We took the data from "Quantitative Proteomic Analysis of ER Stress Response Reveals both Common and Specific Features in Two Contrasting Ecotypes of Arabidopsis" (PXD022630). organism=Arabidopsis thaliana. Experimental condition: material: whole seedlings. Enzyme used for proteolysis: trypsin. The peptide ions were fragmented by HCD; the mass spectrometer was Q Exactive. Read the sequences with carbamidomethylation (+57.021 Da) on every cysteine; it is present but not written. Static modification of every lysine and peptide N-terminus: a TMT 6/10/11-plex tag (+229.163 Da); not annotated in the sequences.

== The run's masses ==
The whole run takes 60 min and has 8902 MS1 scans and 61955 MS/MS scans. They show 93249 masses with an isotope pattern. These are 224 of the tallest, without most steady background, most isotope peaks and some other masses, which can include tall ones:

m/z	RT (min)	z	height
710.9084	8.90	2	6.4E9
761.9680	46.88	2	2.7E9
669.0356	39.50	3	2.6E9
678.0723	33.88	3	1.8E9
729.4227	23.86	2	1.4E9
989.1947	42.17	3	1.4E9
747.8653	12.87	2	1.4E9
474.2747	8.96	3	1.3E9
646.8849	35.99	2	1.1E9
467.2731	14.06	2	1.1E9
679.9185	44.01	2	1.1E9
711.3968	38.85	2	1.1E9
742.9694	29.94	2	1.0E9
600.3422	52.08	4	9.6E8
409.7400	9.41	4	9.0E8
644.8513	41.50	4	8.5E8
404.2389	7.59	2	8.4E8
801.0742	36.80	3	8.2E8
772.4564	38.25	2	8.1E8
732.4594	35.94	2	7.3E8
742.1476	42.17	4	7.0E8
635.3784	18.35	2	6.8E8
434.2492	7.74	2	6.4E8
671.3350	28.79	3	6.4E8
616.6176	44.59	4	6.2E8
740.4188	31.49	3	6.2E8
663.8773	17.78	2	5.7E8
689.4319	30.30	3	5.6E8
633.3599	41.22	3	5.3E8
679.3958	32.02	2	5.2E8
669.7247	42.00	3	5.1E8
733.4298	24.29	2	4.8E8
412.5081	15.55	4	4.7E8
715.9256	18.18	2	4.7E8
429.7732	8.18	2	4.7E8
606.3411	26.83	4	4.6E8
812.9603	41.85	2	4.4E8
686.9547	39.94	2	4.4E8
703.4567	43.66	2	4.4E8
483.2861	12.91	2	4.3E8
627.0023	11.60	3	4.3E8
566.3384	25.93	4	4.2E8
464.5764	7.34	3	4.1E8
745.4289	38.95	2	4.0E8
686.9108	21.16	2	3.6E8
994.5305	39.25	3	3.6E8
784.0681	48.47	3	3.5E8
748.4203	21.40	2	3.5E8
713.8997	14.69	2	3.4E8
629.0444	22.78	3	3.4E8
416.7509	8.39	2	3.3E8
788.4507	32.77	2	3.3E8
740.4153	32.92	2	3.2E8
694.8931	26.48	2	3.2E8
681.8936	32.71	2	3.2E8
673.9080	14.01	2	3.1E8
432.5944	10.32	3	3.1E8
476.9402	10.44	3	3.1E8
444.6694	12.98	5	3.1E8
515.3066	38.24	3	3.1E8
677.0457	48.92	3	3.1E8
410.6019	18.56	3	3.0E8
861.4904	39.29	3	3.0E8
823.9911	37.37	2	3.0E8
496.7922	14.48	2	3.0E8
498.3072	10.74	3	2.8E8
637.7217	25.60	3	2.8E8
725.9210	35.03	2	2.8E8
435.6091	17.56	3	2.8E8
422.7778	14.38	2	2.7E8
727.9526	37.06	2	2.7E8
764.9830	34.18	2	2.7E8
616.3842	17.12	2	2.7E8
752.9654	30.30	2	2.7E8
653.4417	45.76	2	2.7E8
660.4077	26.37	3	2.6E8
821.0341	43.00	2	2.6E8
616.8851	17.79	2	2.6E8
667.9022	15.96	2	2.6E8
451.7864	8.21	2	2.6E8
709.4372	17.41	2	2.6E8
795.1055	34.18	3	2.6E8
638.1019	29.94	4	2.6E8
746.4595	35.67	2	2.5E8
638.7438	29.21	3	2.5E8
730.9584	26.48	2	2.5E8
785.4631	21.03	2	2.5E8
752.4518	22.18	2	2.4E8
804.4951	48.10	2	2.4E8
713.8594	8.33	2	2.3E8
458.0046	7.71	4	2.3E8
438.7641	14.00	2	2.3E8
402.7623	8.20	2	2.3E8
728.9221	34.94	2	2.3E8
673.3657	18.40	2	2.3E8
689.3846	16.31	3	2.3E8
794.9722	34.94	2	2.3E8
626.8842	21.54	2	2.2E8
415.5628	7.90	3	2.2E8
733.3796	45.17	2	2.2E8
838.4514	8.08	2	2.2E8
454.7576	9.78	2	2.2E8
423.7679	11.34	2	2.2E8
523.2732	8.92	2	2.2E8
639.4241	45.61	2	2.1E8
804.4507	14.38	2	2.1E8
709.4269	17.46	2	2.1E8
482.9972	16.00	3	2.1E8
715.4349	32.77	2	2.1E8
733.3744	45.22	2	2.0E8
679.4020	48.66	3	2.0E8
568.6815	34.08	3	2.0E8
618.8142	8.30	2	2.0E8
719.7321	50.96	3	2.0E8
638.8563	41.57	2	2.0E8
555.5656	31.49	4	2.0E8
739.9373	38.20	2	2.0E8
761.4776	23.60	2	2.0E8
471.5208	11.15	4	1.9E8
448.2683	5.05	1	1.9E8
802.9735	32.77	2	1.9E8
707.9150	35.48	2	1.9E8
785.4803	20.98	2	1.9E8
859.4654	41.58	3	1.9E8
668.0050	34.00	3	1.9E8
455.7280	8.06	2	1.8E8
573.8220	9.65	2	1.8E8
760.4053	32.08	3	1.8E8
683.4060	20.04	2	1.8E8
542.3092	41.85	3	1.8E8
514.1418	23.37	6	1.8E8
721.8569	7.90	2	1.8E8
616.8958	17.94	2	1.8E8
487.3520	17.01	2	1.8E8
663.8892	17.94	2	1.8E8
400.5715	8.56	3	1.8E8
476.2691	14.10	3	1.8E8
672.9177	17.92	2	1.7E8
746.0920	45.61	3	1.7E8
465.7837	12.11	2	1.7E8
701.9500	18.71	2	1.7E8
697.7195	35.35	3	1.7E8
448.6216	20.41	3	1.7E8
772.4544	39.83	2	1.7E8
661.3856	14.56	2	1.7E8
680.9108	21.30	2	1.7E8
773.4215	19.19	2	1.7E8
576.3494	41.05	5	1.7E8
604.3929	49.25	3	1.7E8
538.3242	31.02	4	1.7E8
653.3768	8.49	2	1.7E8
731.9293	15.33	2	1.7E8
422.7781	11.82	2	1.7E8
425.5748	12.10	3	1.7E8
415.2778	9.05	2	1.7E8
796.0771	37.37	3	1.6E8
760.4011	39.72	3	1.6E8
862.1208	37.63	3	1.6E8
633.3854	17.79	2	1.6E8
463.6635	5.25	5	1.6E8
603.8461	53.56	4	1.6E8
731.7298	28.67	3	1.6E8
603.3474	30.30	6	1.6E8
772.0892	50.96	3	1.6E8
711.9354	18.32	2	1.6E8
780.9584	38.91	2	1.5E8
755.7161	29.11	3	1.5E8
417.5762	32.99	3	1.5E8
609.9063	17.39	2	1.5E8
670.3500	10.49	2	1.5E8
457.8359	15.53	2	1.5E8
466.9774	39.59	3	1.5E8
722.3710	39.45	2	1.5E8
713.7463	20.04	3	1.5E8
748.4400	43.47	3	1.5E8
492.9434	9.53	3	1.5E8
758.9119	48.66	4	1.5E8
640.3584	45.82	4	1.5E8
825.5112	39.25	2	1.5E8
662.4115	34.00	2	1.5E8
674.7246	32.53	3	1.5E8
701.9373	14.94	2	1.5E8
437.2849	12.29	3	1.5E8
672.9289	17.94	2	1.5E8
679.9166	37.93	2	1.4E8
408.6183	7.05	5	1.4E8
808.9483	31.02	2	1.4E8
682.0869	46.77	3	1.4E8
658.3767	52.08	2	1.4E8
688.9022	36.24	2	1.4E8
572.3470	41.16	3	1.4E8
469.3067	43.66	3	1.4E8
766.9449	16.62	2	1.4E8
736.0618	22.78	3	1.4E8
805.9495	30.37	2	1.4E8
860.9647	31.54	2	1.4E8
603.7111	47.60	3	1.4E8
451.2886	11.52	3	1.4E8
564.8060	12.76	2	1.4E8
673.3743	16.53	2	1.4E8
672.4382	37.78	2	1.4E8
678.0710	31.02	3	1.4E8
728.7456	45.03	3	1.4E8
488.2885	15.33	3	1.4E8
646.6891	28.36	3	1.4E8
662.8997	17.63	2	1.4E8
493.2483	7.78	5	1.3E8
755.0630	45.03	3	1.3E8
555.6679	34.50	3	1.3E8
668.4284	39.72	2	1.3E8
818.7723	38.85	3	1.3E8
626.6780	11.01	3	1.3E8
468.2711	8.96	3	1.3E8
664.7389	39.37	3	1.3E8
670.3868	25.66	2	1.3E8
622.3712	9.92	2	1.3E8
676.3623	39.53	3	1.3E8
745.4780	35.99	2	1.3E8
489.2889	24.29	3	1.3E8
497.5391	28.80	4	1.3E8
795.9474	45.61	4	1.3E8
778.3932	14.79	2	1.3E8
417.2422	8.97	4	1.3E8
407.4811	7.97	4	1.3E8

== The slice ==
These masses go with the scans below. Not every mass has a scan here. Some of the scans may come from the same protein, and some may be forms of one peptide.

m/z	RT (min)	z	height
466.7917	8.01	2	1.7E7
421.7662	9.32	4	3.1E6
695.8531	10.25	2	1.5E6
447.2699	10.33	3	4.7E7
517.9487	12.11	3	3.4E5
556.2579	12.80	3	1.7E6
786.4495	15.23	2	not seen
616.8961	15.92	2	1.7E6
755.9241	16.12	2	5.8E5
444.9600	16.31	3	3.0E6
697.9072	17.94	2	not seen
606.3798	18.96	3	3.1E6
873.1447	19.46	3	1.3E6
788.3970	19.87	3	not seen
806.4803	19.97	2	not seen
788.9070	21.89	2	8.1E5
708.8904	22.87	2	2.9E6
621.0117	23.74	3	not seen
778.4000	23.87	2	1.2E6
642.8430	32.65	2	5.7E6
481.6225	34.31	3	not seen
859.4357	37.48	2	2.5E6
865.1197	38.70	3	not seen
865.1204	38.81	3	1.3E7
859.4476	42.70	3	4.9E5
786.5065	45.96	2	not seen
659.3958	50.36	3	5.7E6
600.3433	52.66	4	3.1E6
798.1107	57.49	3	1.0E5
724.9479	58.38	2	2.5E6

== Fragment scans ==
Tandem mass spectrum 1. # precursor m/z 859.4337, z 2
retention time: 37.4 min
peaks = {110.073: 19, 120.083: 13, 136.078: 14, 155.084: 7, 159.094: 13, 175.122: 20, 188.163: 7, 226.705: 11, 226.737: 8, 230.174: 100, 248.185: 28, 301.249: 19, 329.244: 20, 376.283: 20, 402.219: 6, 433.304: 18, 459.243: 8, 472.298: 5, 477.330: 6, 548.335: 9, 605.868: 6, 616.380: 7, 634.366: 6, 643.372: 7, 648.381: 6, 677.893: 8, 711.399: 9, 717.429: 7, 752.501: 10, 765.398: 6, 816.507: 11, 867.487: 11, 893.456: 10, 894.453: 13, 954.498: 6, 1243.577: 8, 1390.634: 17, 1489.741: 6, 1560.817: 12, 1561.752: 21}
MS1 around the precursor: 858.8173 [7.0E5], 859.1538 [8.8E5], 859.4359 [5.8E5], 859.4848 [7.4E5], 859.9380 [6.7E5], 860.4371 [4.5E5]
Top candidate: VFCEQWYGPFR, probability 90%
Source protein: N-acyl-aliphatic-L-amino acid amidohydrolase (F20D10.340, Q9SZM2)
Marked peaks: y1 175.122; b1 329.244; b4 765.398; b5 893.456; y3-NH3 402.219; y4-NH3 459.243; a1 301.249; immonium F 120.083; immonium Y 136.078; immonium W 159.094; intact tag 230.174

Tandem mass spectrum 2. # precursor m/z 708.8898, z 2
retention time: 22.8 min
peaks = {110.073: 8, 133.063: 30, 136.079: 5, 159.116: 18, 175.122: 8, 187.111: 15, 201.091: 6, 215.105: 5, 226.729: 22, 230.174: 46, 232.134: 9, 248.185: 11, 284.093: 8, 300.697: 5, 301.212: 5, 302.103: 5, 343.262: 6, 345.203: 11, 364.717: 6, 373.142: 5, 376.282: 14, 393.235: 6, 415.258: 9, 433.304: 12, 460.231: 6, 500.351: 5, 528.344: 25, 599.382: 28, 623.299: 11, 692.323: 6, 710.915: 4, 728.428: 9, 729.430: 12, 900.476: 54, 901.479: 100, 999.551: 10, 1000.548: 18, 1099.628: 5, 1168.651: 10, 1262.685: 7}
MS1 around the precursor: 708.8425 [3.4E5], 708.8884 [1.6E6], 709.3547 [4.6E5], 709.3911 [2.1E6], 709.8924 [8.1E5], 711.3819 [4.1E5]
Top candidate: AGGIAEGDVVSVN, probability 99%
Source protein: N-acyl-aliphatic-L-amino acid amidohydrolase (F20D10.340, Q9SZM2)
Marked peaks: y1 133.063; y2 232.134; b1 301.212; b3 415.258; b4 528.344; b5 599.382; b6 728.428; b8 900.476; b9 999.551; y2-NH3 215.105; a4 500.351; int(EGD-H2O) 284.093; int(EGD) 302.103; int(AEGD) 373.142; intact tag 230.174

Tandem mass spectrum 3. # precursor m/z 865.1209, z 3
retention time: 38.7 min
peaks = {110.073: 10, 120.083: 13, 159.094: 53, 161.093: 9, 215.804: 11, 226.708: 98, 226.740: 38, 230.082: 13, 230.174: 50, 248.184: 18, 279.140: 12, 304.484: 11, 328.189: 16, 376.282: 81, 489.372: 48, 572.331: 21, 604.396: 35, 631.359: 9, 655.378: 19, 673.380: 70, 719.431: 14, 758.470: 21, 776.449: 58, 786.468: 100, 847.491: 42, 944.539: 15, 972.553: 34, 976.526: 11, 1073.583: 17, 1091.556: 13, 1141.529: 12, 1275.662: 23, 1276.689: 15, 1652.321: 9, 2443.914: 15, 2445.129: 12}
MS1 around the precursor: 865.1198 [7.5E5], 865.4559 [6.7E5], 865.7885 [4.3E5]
Top candidate: DNLTLWTSDLNDEAGDDIK, probability 99%
Source protein: 14-3-3-like protein GF14 upsilon (GRF5, P42645)
Marked peaks: y1 376.282; y2 489.372; y3 604.396; y4 719.431; y5 776.449; y6 847.491; y7 976.526; y8 1091.556; b3 572.331; b4 673.380; b5 786.468; b6 972.553; b7 1073.583; b9 1275.662; b4-H2O 655.378; a5 758.470; int(ND) 230.082; immonium W 159.094; intact tag 230.174

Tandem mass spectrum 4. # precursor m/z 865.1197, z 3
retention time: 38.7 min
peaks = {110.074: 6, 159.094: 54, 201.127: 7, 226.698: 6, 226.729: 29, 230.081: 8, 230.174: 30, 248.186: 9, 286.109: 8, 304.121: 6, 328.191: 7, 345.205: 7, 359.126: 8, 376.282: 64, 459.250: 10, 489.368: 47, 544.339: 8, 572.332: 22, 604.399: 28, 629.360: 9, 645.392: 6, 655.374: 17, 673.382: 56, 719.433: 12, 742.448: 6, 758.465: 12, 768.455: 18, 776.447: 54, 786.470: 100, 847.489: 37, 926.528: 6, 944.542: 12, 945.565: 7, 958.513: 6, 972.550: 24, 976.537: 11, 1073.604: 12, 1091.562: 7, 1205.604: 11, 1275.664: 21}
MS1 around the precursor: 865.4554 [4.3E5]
The same precursor as scan 3 and at about the same time. Recurring here: that scan's y1, y2, y3, y4, y5, y6, y7 and y8.
Top candidate: DNLTLWTSDLNDEAGDDIK, probability 99%
Source protein: 14-3-3-like protein GF14 upsilon (GRF5, P42645)
Marked peaks: y1 376.282; y2 489.368; y3 604.399; y4 719.433; y5 776.447; y6 847.489; y7 976.537; y8 1091.562; y9 1205.604; b1 345.205; b2 459.250; b3 572.332; b4 673.382; b5 786.470; b6 972.550; b7 1073.604; b9 1275.664; y7-H2O 958.513; b4-H2O 655.374; b5-H2O 768.455; a3 544.339; a4 645.392; a5 758.465; int(ND) 230.081; int(TSD-H2O) 286.109; int(TSD) 304.121; int(NDE) 359.126; immonium W 159.094; intact tag 230.174

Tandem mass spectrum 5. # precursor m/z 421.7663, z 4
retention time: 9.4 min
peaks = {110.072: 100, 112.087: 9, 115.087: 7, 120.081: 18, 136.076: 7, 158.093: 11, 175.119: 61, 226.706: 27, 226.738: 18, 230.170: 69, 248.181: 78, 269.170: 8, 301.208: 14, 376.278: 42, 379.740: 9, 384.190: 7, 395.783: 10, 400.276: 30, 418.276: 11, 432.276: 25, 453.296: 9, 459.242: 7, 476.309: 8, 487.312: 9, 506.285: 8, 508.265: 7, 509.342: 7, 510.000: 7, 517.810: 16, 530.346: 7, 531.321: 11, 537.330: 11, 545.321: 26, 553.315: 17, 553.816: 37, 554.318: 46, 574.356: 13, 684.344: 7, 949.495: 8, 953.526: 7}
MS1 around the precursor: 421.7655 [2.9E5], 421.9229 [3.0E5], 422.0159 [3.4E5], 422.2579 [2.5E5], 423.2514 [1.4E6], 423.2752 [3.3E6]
Top candidate: AVHLEDGKK, probability 99%
Source protein: Brefeldin A-inhibited guanine nucleotide-exchange protein 5 (BIG5, F4IXW2)
Marked peaks: y1 376.278; y3 2+ 395.783; y4 2+ 453.296; y5 2+ 517.810; y6 2+ 574.356; b1 301.208; b2 400.276; b3 537.330; b3 2+ 269.170; a3 509.342; immonium H 110.072; intact tag 230.170

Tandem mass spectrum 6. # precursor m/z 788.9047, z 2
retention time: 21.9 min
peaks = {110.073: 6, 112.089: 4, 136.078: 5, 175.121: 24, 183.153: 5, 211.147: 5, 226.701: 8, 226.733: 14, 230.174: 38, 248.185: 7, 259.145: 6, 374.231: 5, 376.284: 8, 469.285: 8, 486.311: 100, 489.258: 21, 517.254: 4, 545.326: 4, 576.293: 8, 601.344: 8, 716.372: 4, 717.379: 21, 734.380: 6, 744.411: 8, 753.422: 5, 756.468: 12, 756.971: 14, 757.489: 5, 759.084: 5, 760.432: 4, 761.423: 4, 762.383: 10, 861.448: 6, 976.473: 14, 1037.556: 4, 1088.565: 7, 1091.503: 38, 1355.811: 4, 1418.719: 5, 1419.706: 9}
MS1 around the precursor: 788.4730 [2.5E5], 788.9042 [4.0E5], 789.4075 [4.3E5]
Top candidate: GSDSWVDDPITR, probability 99%
Source protein: AP-5 complex subunit mu (AP5M, Q8W0Z6)
Marked peaks: y1 175.121; y4 486.311; y5 601.344; y6 716.372; y9 1088.565; b2 374.231; b3 489.258; b4 576.293; b5 762.383; b6 861.448; b7 976.473; b8 1091.503; y2-NH3 259.145; y4-NH3 469.285; a5 734.380; int(PI-CO) 183.153; int(PI) 211.147; immonium R-NH3 112.089; intact tag 230.174

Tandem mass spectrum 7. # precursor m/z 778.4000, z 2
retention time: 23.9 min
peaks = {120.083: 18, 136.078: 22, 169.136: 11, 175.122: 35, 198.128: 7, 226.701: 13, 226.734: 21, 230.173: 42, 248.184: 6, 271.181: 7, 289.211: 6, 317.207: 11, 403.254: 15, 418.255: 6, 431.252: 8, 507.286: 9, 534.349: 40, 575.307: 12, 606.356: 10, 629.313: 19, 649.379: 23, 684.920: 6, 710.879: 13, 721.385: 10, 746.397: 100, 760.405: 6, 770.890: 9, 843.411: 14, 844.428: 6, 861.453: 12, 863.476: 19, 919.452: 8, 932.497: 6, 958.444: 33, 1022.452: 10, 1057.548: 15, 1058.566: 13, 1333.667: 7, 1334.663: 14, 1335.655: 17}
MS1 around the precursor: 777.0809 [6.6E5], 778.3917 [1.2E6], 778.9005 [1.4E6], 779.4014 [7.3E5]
Top candidate: SNM[Oxidation]DVDDVFLR, probability 99%
Source protein: hypothetical protein (AT9943_LOCUS730, A0A7G2DS93)
Marked peaks: y1 175.122; y4 534.349; y5 649.379; y7 863.476; b1 317.207; b2 431.252; b7 1022.452; y2-NH3 271.181; y3-NH3 418.255; y6-H2O 746.397; b4-CH4SO 629.313; b6-CH4SO 843.411; b7-CH4SO 958.444; a1 289.211; a2 403.254; immonium F 120.083; intact tag 230.173; b6-CH4SO M+1 844.428
Likely co-fragmented peptide: NYVDM[Oxidation]DEYPVTTELQNR, 3+, precursor 778.05. Ions: b2 507.286; b3 606.356; b4 721.385; y6 760.405; y7 861.453

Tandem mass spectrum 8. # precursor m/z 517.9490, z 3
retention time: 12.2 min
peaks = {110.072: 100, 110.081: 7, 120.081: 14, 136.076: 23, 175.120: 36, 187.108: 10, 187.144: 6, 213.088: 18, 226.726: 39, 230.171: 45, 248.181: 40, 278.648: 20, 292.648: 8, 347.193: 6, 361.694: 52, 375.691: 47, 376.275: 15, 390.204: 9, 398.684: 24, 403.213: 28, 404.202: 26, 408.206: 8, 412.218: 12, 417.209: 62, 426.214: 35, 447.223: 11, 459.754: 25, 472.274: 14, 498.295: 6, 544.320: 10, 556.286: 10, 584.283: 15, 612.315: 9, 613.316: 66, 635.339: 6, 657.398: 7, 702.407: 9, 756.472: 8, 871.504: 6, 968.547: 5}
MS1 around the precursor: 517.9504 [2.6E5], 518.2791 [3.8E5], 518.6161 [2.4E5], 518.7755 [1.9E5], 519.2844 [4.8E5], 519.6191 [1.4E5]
Top candidate: CGHPDVLAQVAR, probability 90%
Source protein: Kinesin-like protein KIN-UA (KINUA, Q9FZ06) (or a close relative)
Marked peaks: y1 175.120; y5 544.320; y6 657.398; y7 756.472; y8 871.504; y9 968.547; b1 390.204; b2 447.223; b3 584.283; b3 2+ 292.648; b5 2+ 398.684; a3 556.286; immonium H 110.072; intact tag 230.171

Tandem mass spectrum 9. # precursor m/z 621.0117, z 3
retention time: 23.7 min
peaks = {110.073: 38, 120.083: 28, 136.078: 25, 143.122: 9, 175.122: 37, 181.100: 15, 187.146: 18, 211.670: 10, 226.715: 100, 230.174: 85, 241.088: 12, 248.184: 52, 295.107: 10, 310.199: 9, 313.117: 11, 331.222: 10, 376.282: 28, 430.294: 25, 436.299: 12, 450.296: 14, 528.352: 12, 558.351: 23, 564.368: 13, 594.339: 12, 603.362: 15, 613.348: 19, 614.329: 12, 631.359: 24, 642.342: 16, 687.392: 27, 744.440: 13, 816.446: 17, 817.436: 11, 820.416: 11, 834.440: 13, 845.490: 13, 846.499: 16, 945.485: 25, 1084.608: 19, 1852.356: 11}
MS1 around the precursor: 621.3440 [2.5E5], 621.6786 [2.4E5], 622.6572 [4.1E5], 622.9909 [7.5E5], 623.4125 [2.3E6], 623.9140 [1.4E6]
Top candidate: ISQEEEATLNTLQR, probability 98%
Source protein: AIG1-type G domain-containing protein (AXX17_At1g34690, A0A178WC00)
Marked peaks: y1 175.122; y5 631.359; y6 744.440; y7 845.490; b2 430.294; b3 558.351; b4 687.392; b5 816.446; b6 945.485; y5-H2O 613.348; y5-NH3 614.329; intact tag 230.174; b5 M+1 817.436

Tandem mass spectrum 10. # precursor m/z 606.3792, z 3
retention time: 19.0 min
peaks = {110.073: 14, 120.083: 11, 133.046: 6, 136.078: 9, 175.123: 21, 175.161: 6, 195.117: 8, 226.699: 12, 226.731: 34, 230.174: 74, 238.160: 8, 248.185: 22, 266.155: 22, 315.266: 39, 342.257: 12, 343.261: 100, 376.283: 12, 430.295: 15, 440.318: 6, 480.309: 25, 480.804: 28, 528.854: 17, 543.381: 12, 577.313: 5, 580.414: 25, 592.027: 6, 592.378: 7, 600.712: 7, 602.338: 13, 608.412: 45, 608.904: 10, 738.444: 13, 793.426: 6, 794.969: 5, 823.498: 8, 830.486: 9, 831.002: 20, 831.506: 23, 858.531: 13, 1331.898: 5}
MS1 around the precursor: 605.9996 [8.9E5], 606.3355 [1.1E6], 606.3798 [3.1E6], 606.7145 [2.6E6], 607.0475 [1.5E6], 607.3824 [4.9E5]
Top candidate: ISIVTDKPQTTR, probability 90%
Source protein: GTPase ERA-like, chloroplastic (At5g66470, Q8VZ74)
Marked peaks: y1 175.123; y5 602.338; y6 2+ 480.309; b1 343.261; b2 430.295; b3 543.381; b6 858.531; a1 315.266; intact tag 230.174; y6 2+ M+1 480.804

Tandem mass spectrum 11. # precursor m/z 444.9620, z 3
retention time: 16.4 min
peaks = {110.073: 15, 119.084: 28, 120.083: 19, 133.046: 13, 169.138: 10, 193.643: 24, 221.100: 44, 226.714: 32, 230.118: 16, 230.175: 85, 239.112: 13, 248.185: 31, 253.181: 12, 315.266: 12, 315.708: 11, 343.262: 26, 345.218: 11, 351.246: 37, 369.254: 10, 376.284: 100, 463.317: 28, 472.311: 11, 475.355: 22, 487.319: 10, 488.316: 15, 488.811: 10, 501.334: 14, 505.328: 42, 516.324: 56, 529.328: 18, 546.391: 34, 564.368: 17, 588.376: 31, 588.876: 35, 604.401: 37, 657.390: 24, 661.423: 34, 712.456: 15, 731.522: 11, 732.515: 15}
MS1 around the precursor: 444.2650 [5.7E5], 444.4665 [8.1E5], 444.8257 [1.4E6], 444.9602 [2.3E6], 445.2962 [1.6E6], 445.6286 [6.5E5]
Top candidate: RFPVVEK, probability 90%
Source protein: AP-5 complex subunit mu (AP5M, Q8W0Z6)
Marked peaks: y1 376.284; y2 505.328; y3 604.401; b1 2+ 193.643; b3 2+ 315.708; y2-H2O 487.319; b2-NH3 516.324; b4-NH3 712.456; immonium F 120.083; intact tag 230.175

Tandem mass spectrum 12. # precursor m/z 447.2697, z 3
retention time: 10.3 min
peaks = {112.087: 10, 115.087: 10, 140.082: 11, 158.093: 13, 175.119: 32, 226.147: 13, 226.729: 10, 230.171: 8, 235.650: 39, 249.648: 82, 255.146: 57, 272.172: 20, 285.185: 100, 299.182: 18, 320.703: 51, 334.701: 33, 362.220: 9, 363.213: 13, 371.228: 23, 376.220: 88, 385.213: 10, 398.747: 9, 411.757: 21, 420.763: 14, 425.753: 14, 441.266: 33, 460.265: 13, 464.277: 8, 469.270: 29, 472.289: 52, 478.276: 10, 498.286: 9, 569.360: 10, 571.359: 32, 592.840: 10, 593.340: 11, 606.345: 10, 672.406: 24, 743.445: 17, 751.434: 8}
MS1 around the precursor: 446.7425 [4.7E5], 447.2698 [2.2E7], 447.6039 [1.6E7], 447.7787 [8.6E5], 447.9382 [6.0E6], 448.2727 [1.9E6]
Top candidate: no peptide assigned

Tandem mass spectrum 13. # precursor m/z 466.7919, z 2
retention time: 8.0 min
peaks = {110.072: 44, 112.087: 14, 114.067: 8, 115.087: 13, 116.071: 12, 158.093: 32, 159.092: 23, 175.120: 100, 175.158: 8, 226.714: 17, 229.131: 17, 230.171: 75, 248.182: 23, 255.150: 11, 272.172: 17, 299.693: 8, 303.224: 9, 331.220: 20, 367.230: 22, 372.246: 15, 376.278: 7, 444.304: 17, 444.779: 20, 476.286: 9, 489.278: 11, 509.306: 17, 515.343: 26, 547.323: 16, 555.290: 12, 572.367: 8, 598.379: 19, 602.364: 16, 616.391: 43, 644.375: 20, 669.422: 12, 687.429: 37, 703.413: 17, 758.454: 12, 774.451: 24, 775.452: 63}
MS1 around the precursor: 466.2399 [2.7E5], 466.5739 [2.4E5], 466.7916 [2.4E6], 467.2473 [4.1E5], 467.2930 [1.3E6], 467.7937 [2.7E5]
Top candidate: TLATAAR, probability 90%
Source protein: GTPase ERA-like, chloroplastic (At5g66470, Q8VZ74)
Marked peaks: y1 175.120; y5 489.278; y6 602.364; b1 331.220; b2 444.304; b3 515.343; b4 616.391; b5 687.429; y1-NH3 158.093; y2-NH3 229.131; b4-H2O 598.379; b5-H2O 669.422; a1 303.224; immonium R-NH3 112.087; intact tag 230.171

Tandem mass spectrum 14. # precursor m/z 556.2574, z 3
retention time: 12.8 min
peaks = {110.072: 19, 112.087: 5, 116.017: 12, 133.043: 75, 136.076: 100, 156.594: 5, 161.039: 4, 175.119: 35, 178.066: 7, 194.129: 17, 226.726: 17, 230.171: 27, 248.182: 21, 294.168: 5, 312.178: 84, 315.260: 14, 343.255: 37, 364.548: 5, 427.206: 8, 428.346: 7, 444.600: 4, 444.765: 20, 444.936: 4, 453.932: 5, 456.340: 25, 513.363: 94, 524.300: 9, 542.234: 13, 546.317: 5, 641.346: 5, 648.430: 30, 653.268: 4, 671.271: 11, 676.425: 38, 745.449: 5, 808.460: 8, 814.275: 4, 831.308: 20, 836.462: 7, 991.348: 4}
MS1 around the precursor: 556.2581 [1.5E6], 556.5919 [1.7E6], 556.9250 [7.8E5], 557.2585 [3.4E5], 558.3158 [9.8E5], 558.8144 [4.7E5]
Top candidate: LIGYCCEDDHR, probability 90%
Source protein: Probable serine/threonine-protein kinase PBL8 (PBL8, Q8GXZ3) (or a close relative)
Marked peaks: y1 175.119; y2 312.178; y2 2+ 156.594; y3 427.206; y4 542.234; y5 671.271; y6 831.308; y7 991.348; b1 343.255; b2 456.340; b3 513.363; b4 676.425; b5 836.462; y2-H2O 294.168; y5-H2O 653.268; y6-NH3 814.275; a1 315.260; a2 428.346; a4 648.430; a5 808.460; immonium H 110.072; immonium R-NH3 112.087; immonium C(cam) 133.043; immonium Y 136.076; intact tag 230.171

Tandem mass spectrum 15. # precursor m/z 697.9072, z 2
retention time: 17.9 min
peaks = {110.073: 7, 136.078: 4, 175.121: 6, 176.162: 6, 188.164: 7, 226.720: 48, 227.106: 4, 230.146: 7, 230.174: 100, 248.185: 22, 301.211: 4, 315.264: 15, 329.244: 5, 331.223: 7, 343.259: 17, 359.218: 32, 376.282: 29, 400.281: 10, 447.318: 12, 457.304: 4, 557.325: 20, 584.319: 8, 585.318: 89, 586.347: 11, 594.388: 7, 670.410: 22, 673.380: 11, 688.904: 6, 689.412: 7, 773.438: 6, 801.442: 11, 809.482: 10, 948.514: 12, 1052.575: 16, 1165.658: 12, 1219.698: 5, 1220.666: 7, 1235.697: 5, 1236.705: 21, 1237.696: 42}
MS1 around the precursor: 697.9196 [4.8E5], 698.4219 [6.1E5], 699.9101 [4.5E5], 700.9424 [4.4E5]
Top candidate: LGGESQFAK, probability 90%
Source protein: Maf-like protein (At5g66550, A0A1P8BDL4)
Marked peaks: y1 376.282; y2 447.318; y3 594.388; y5 809.482; y8 1052.575; b1 343.259; b2 400.281; b3 457.304; b4 586.347; b5 673.380; b6 801.442; b7 948.514; a1 315.264; a6 773.438; p-H2O 2+ 688.904; intact tag 230.174; p-H2O 2+ M+1 689.412

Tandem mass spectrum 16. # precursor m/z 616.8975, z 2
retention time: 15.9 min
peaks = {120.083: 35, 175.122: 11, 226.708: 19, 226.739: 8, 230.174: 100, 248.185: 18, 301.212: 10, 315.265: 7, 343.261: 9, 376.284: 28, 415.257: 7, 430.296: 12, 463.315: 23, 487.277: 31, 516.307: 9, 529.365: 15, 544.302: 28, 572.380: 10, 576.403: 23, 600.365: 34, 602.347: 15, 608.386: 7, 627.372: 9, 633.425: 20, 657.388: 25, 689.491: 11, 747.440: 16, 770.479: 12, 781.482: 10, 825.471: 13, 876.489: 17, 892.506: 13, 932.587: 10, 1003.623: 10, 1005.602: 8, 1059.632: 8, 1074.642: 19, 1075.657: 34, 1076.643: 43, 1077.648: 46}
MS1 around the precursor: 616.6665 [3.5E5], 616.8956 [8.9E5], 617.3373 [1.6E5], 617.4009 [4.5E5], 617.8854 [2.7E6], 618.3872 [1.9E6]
Top candidate: ANEIISK, probability 85% or ANELISK, probability 10%
Source protein: Maf-like protein (At5g66550, A0A1P8BDL4)
Marked peaks, assuming the first: y1 376.284; y2 463.315; y3 576.403; y4 689.491; y6 932.587; b1 301.212; b2 415.257; b3 544.302; b4 657.388; b5 770.479; a3 516.307; p-NH3 2+ 608.386; intact tag 230.174

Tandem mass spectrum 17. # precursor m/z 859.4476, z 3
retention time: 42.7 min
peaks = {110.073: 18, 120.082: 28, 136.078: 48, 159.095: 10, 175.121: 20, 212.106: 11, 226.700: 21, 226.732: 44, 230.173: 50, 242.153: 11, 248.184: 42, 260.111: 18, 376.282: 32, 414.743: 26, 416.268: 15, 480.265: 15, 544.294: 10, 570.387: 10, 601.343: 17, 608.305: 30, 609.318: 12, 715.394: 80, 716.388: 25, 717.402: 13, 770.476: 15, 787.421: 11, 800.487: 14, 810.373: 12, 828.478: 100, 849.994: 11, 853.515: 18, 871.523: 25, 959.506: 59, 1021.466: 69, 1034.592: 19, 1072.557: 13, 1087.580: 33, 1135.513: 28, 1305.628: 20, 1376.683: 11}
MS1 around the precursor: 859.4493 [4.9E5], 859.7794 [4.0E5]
Top candidate: EIENIMQLAGLNPNSDSATSSR, probability 99%
Source protein: Leucine-rich repeat receptor protein kinase HPCA1 (HPCA1, Q8GZ99)
Marked peaks: y1 175.121; y6 608.305; y8 810.373; y10 1021.466; y11 1135.513; y13 1305.628; y14 1376.683; b3 601.343; b4 715.394; b5 828.478; b6 959.506; b7 1087.580; a5 800.487; int(NP) 212.106; int(QL) 242.153; int(MQ) 260.111; intact tag 230.173; y6 M+1 609.318; b4 M+1 716.388; b4 M+2 717.402

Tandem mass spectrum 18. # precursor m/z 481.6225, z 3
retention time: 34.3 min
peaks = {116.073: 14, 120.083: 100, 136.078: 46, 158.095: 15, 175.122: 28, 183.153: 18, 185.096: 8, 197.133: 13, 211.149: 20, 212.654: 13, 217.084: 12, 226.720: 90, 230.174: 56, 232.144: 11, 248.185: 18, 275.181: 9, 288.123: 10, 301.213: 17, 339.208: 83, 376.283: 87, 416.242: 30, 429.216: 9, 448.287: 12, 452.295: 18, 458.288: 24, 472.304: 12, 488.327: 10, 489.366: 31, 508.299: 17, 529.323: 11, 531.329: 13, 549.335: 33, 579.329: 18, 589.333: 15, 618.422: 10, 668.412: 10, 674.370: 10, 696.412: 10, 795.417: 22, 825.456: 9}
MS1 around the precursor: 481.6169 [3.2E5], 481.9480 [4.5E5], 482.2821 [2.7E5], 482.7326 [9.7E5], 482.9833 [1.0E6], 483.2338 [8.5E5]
Top candidate: AFTFEELK, probability 98%
Source protein: Leucine-rich repeat receptor protein kinase HPCA1 (HPCA1, Q8GZ99)
Marked peaks: y1 376.283; y2 489.366; y3 618.422; b1 301.213; b2 448.287; b3 549.335; b4 696.412; b5 825.456; b3-H2O 531.329; a4 668.412; immonium F 120.083; intact tag 230.174

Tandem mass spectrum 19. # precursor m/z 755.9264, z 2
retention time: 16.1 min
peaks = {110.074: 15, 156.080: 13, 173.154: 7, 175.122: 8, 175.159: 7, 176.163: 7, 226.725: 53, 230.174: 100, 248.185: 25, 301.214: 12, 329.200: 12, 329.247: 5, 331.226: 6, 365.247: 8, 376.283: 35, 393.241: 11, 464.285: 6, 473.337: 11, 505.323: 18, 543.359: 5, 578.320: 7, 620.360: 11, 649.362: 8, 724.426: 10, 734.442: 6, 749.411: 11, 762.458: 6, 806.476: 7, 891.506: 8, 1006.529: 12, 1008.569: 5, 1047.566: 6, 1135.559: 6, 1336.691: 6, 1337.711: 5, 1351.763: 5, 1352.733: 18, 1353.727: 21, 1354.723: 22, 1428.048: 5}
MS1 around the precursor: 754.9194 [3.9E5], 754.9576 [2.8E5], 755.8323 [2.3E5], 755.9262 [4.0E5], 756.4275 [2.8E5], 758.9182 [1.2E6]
Top candidate: YANALEDEK, probability 99%
Source protein: Kinesin-like protein KIN-UA (KINUA, Q9FZ06)
Marked peaks: y1 376.283; y2 505.323; y3 620.360; y4 749.411; y7 1047.566; b1 393.241; b2 464.285; b3 578.320; b4 649.362; b5 762.458; b6 891.506; b7 1006.529; b8 1135.559; a1 365.247; intact tag 230.174

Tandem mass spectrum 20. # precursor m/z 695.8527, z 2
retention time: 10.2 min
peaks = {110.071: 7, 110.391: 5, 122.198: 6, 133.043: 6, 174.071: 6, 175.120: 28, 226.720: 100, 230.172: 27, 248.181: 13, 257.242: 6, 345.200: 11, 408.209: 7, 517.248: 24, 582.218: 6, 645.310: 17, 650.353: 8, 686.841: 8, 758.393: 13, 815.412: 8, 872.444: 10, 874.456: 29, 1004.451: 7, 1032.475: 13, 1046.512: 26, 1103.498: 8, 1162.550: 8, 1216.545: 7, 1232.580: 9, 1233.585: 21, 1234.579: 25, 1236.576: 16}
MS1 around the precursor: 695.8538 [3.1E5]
Top candidate: DGDQLGGCAIR, probability 90%
Source protein: N-acyl-aliphatic-L-amino acid amidohydrolase (F20D10.340, Q9SZM2)
Marked peaks: y1 175.120; y8 874.456; y10 1046.512; b1 345.200; b3 517.248; b4 645.310; b5 758.393; b6 815.412; b7 872.444; b8 1032.475; b9 1103.498; p-H2O 2+ 686.841; immonium C(cam) 133.043; intact tag 230.172

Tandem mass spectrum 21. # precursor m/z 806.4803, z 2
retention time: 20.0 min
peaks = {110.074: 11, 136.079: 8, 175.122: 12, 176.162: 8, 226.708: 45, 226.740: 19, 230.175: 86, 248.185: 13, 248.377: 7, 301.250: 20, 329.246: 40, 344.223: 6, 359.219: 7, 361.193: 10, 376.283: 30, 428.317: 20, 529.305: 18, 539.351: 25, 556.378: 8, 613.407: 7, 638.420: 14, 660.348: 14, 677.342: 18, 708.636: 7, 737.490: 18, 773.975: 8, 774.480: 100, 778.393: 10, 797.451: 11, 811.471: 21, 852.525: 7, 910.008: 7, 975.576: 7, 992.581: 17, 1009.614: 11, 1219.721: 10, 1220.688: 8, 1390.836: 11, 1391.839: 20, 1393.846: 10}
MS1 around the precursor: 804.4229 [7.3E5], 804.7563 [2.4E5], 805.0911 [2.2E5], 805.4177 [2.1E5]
Top candidate: VVQGM[Oxidation]DVVYK, probability 99%
Source protein: Peptidyl-prolyl cis-trans isomerase CYP19-4 (CYP19-4, Q8LDP4)
Marked peaks: y1 376.283; y2 539.351; y3 638.420; y4 737.490; y5 852.525; b1 329.246; b2 428.317; b3 556.378; b4 613.407; y7-CH4SO 992.581; y9-CH4SO 1219.721; b6-CH4SO 811.471; b8-CH4SO 1009.614; a1 301.250; p-CH4SO 2+ 774.480; immonium Y 136.079; intact tag 230.175

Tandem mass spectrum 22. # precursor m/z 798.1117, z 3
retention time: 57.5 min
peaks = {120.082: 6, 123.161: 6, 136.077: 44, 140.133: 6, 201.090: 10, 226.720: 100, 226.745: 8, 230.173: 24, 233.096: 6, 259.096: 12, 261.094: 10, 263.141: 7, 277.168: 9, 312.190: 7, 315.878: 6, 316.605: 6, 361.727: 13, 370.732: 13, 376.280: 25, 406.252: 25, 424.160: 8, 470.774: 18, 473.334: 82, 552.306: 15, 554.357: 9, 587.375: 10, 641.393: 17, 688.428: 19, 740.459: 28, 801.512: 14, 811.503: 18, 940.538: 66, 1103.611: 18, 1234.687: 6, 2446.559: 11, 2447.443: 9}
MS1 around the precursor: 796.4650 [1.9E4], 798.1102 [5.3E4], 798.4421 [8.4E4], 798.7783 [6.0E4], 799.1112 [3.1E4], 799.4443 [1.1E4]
Top candidate: GGPISVAEYMEEVLTNPK, probability 99%
Source protein: Protein arginine methyltransferase NDUFAF7 (AXX17_At3g31350, A0A178VC13)
Marked peaks: y1 376.280; y2 473.334; y3 587.375; y4 688.428; y5 801.512; b4 554.357; b5 641.393; b6 740.459; b7 811.503; b8 940.538; b9 1103.611; int(AE) 201.090; int(ME-CO) 233.096; int(EE) 259.096; int(ME) 261.094; int(EYM) 424.160; immonium Y 136.077; intact tag 230.173

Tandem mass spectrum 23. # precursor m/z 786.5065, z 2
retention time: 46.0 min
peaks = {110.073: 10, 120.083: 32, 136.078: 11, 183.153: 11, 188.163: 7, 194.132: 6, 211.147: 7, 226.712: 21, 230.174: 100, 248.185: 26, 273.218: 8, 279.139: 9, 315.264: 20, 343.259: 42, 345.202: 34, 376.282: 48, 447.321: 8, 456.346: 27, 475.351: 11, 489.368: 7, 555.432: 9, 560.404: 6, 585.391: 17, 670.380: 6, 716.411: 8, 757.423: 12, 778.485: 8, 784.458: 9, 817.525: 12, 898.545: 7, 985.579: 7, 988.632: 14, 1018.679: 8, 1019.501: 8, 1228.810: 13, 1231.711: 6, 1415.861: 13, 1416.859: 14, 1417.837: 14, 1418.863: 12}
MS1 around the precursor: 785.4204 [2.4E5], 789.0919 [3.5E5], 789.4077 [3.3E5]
Top candidate: DPISAALSIVK, probability 90% or LELGDLVNLK, probability 5%
Source protein: Sphingoid long-chain bases kinase 1 (LCBK1, Q9LRB0)
Marked peaks, assuming the first: y1 376.282; y2 475.351; b1 345.202; b6 784.458; intact tag 230.174

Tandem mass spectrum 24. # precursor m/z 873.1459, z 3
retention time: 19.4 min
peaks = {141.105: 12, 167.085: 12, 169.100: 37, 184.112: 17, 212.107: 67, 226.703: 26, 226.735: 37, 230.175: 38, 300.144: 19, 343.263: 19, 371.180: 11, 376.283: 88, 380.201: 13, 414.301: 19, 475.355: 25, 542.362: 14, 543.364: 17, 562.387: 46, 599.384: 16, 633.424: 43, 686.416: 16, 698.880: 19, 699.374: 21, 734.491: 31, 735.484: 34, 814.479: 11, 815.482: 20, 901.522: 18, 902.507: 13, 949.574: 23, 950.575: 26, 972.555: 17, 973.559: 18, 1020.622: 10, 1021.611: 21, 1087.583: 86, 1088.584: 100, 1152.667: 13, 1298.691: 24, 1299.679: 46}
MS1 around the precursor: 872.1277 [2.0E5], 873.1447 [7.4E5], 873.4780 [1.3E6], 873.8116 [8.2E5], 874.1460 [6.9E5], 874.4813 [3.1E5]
Top candidate: IAQGSQSADPNPAMASQTASVK, probability 99%
Source protein: Brefeldin A-inhibited guanine nucleotide-exchange protein 5 (BIG5, F4IXW2)
Marked peaks: y1 376.283; y2 475.355; y3 562.387; y4 633.424; y7 949.574; y8 1020.622; b1 343.263; b2 414.301; b3 542.362; b4 599.384; b5 686.416; b6 814.479; b7 901.522; b8 972.555; b9 1087.583; b11 1298.691; int(PA-CO) 141.105; int(PA) 169.100; int(PN-CO) 184.112; int(PN) 212.107; int(PAM) 300.144; int(PAMA) 371.180; int(PNPA) 380.201; intact tag 230.175; y7 M+1 950.575; b8 M+1 973.559; b9 M+1 1088.584

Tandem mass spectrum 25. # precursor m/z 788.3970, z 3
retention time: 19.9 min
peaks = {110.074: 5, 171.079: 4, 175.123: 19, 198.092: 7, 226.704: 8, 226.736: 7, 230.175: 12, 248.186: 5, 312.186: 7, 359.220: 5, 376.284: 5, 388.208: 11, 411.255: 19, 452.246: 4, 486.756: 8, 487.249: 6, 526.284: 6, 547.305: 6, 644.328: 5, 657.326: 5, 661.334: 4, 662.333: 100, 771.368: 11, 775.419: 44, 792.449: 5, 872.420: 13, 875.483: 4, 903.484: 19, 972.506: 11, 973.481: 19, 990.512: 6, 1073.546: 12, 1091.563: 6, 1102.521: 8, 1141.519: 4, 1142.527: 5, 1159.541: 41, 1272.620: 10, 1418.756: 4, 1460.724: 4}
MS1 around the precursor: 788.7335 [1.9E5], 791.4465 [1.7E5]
Top candidate: ETSDLQSTLGETTNMDVHR, probability 99%
Source protein: Brefeldin A-inhibited guanine nucleotide-exchange protein 5 (BIG5, F4IXW2)
Marked peaks: y1 175.123; y2 312.186; y3 411.255; y4 526.284; y5 657.326; y6 771.368; y7 872.420; y8 973.481; y9 1102.521; y10 1159.541; y11 1272.620; y13 1460.724; b1 359.220; b3 547.305; b4 662.333; b5 775.419; b6 903.484; b7 990.512; b8 1091.563; y10-H2O 1141.519; y10-NH3 1142.527; b4-H2O 644.328; b7-H2O 972.506; b8-H2O 1073.546; a6 875.483; immonium H 110.074; intact tag 230.175

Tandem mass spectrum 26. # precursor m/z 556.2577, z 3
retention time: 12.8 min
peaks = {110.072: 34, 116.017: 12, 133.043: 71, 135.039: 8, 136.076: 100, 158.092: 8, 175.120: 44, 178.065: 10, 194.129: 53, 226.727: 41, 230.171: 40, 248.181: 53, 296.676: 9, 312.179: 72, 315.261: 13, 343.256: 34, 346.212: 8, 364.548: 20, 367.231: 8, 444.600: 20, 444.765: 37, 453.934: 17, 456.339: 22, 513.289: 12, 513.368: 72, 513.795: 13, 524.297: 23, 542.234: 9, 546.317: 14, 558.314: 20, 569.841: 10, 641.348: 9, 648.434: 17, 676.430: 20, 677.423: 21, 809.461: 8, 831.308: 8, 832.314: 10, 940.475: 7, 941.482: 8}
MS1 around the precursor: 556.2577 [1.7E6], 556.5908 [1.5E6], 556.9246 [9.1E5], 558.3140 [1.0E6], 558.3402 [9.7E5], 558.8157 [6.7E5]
The same precursor as scan 14 and at about the same time. The peaks in common include that scan's b1, b2, b3, b4, y1, y2, y4 and y6.
Top candidate: LIGYCCEDDHR, probability 90%
Source protein: Probable serine/threonine-protein kinase PBL8 (PBL8, Q8GXZ3) (or a close relative)
Marked peaks: y1 175.120; y2 312.179; y4 542.234; y6 831.308; b1 343.256; b2 456.339; b3 513.368; b4 676.430; y1-NH3 158.092; a1 315.261; a4 648.434; immonium H 110.072; immonium C(cam) 133.043; immonium Y 136.076; intact tag 230.171

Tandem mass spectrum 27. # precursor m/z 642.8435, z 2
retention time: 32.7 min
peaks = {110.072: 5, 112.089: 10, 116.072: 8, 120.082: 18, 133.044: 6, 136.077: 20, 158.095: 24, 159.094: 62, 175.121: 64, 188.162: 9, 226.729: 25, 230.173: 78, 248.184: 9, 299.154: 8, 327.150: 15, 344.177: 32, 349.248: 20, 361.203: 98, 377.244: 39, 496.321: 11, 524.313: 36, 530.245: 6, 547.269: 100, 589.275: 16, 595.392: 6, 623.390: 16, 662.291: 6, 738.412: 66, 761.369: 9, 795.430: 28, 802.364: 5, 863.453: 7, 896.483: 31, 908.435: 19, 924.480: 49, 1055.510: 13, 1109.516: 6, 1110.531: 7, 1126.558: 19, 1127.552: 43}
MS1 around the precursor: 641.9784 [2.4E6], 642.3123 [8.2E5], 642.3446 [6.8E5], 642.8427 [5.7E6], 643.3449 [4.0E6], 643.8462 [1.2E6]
Top candidate: FFVDGEWR, probability 99%
Source protein: hypothetical protein (AT9943_LOCUS730, A0A7G2DS93)
Marked peaks: y1 175.121; y2 361.203; y4 547.269; y6 761.369; y7 908.435; b1 377.244; b2 524.313; b3 623.390; b4 738.412; b5 795.430; b6 924.480; y1-NH3 158.095; y2-NH3 344.177; y4-NH3 530.245; a1 349.248; a2 496.321; a3 595.392; a6 896.483; immonium R-NH3 112.089; immonium F 120.082; immonium W 159.094; intact tag 230.173

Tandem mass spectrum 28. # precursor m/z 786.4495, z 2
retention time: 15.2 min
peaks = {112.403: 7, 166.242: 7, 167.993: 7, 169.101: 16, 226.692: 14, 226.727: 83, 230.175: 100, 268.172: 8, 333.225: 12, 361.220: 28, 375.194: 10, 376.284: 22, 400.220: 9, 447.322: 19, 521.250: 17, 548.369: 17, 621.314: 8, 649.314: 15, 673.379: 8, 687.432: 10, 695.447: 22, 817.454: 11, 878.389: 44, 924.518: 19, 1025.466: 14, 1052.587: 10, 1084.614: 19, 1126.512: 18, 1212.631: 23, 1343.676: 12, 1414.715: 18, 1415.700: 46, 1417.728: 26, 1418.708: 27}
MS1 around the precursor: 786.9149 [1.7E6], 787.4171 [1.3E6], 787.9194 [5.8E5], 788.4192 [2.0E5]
Top candidate: unidentified

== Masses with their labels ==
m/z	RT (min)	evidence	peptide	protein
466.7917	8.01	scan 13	TLATAAR	At5g66470
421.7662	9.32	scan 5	AVHLEDGKK	BIG5
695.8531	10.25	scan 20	DGDQLGGCAIR	F20D10.340
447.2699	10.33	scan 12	not assigned	-
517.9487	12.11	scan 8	CGHPDVLAQVAR	KINUA (or a close relative)
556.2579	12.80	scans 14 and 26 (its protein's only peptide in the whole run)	LIGYCCEDDHR	PBL8 (or a close relative) (rests on one peptide)
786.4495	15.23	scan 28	not assigned	-
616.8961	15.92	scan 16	ANEIISK	Maf-like protein (A0A1P8BDL4)
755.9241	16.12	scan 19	YANALEDEK	KINUA
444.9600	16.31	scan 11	RFPVVEK	AP5M
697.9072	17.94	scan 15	LGGESQFAK	Maf-like protein (A0A1P8BDL4)
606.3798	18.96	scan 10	ISIVTDKPQTTR	At5g66470
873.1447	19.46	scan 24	IAQGSQSADPNPAMASQTASVK	BIG5
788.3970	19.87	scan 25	ETSDLQSTLGETTNMDVHR	BIG5
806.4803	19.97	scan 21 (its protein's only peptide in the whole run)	VVQGM[Oxidation]DVVYK	CYP19-4 (rests on one peptide)
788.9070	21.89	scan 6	GSDSWVDDPITR	AP5M
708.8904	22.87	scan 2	AGGIAEGDVVSVN	F20D10.340
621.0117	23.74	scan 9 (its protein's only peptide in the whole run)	ISQEEEATLNTLQR	AIG1-type G domain-containing protein (A0A178WC00) (rests on one peptide)
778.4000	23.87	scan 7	SNM[Oxidation]DVDDVFLR	hypothetical protein (A0A7G2DS93)
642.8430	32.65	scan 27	FFVDGEWR	hypothetical protein (A0A7G2DS93)
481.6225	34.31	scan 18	AFTFEELK	HPCA1
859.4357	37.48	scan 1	VFCEQWYGPFR	F20D10.340
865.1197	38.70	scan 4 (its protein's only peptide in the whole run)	DNLTLWTSDLNDEAGDDIK	GRF5 (rests on one peptide)
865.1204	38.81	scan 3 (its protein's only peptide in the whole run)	DNLTLWTSDLNDEAGDDIK	GRF5 (rests on one peptide)
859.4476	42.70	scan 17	EIENIMQLAGLNPNSDSATSSR	HPCA1
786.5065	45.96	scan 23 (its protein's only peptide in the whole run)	DPISAALSIVK	LCBK1 (rests on one peptide)
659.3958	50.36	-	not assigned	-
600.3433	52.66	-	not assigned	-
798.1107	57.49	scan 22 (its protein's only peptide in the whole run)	GGPISVAEYMEEVLTNPK	Protein arginine methyltransferase NDUFAF7 (A0A178VC13) (rests on one peptide)
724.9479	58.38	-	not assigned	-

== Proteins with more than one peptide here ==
- Scans 1, 2 and 20: 3 peptides of N-acyl-aliphatic-L-amino acid amidohydrolase (F20D10.340, Q9SZM2). These scans cover residues 251-263 and 608-629 of its 753 residues.
- Scans 5, 24 and 25: 3 peptides of Brefeldin A-inhibited guanine nucleotide-exchange protein 5 (BIG5, F4IXW2). These scans cover residues 313-321, 498-519 and 1657-1675 of its 1739 residues.
- Scans 6 and 11: 2 peptides of AP-5 complex subunit mu (AP5M, Q8W0Z6). These scans cover residues 24-30 and 83-94 of its 613 residues.
- Scans 7 and 27: 2 peptides of hypothetical protein (AT9943_LOCUS730, A0A7G2DS93). These scans cover residues 74-81 and 119-129 of its 1419 residues.
- Scans 8 and 19: 2 peptides of Kinesin-like protein KIN-UA (KINUA, Q9FZ06). These scans cover residues 471-479 and 796-807 of its 919 residues. 1 of the peptides could also come from a close relative.
- Scans 10 and 13: 2 peptides of GTPase ERA-like, chloroplastic (At5g66470, Q8VZ74). These scans cover residues 154-165 and 379-385 of its 427 residues.
- Scans 15 and 16: 2 peptides of Maf-like protein (At5g66550, A0A1P8BDL4). These scans cover residues 92-107 of its 238 residues.
- Scans 17 and 18: 2 peptides of Leucine-rich repeat receptor protein kinase HPCA1 (HPCA1, Q8GZ99). These scans cover residues 618-625 and 900-921 of its 953 residues.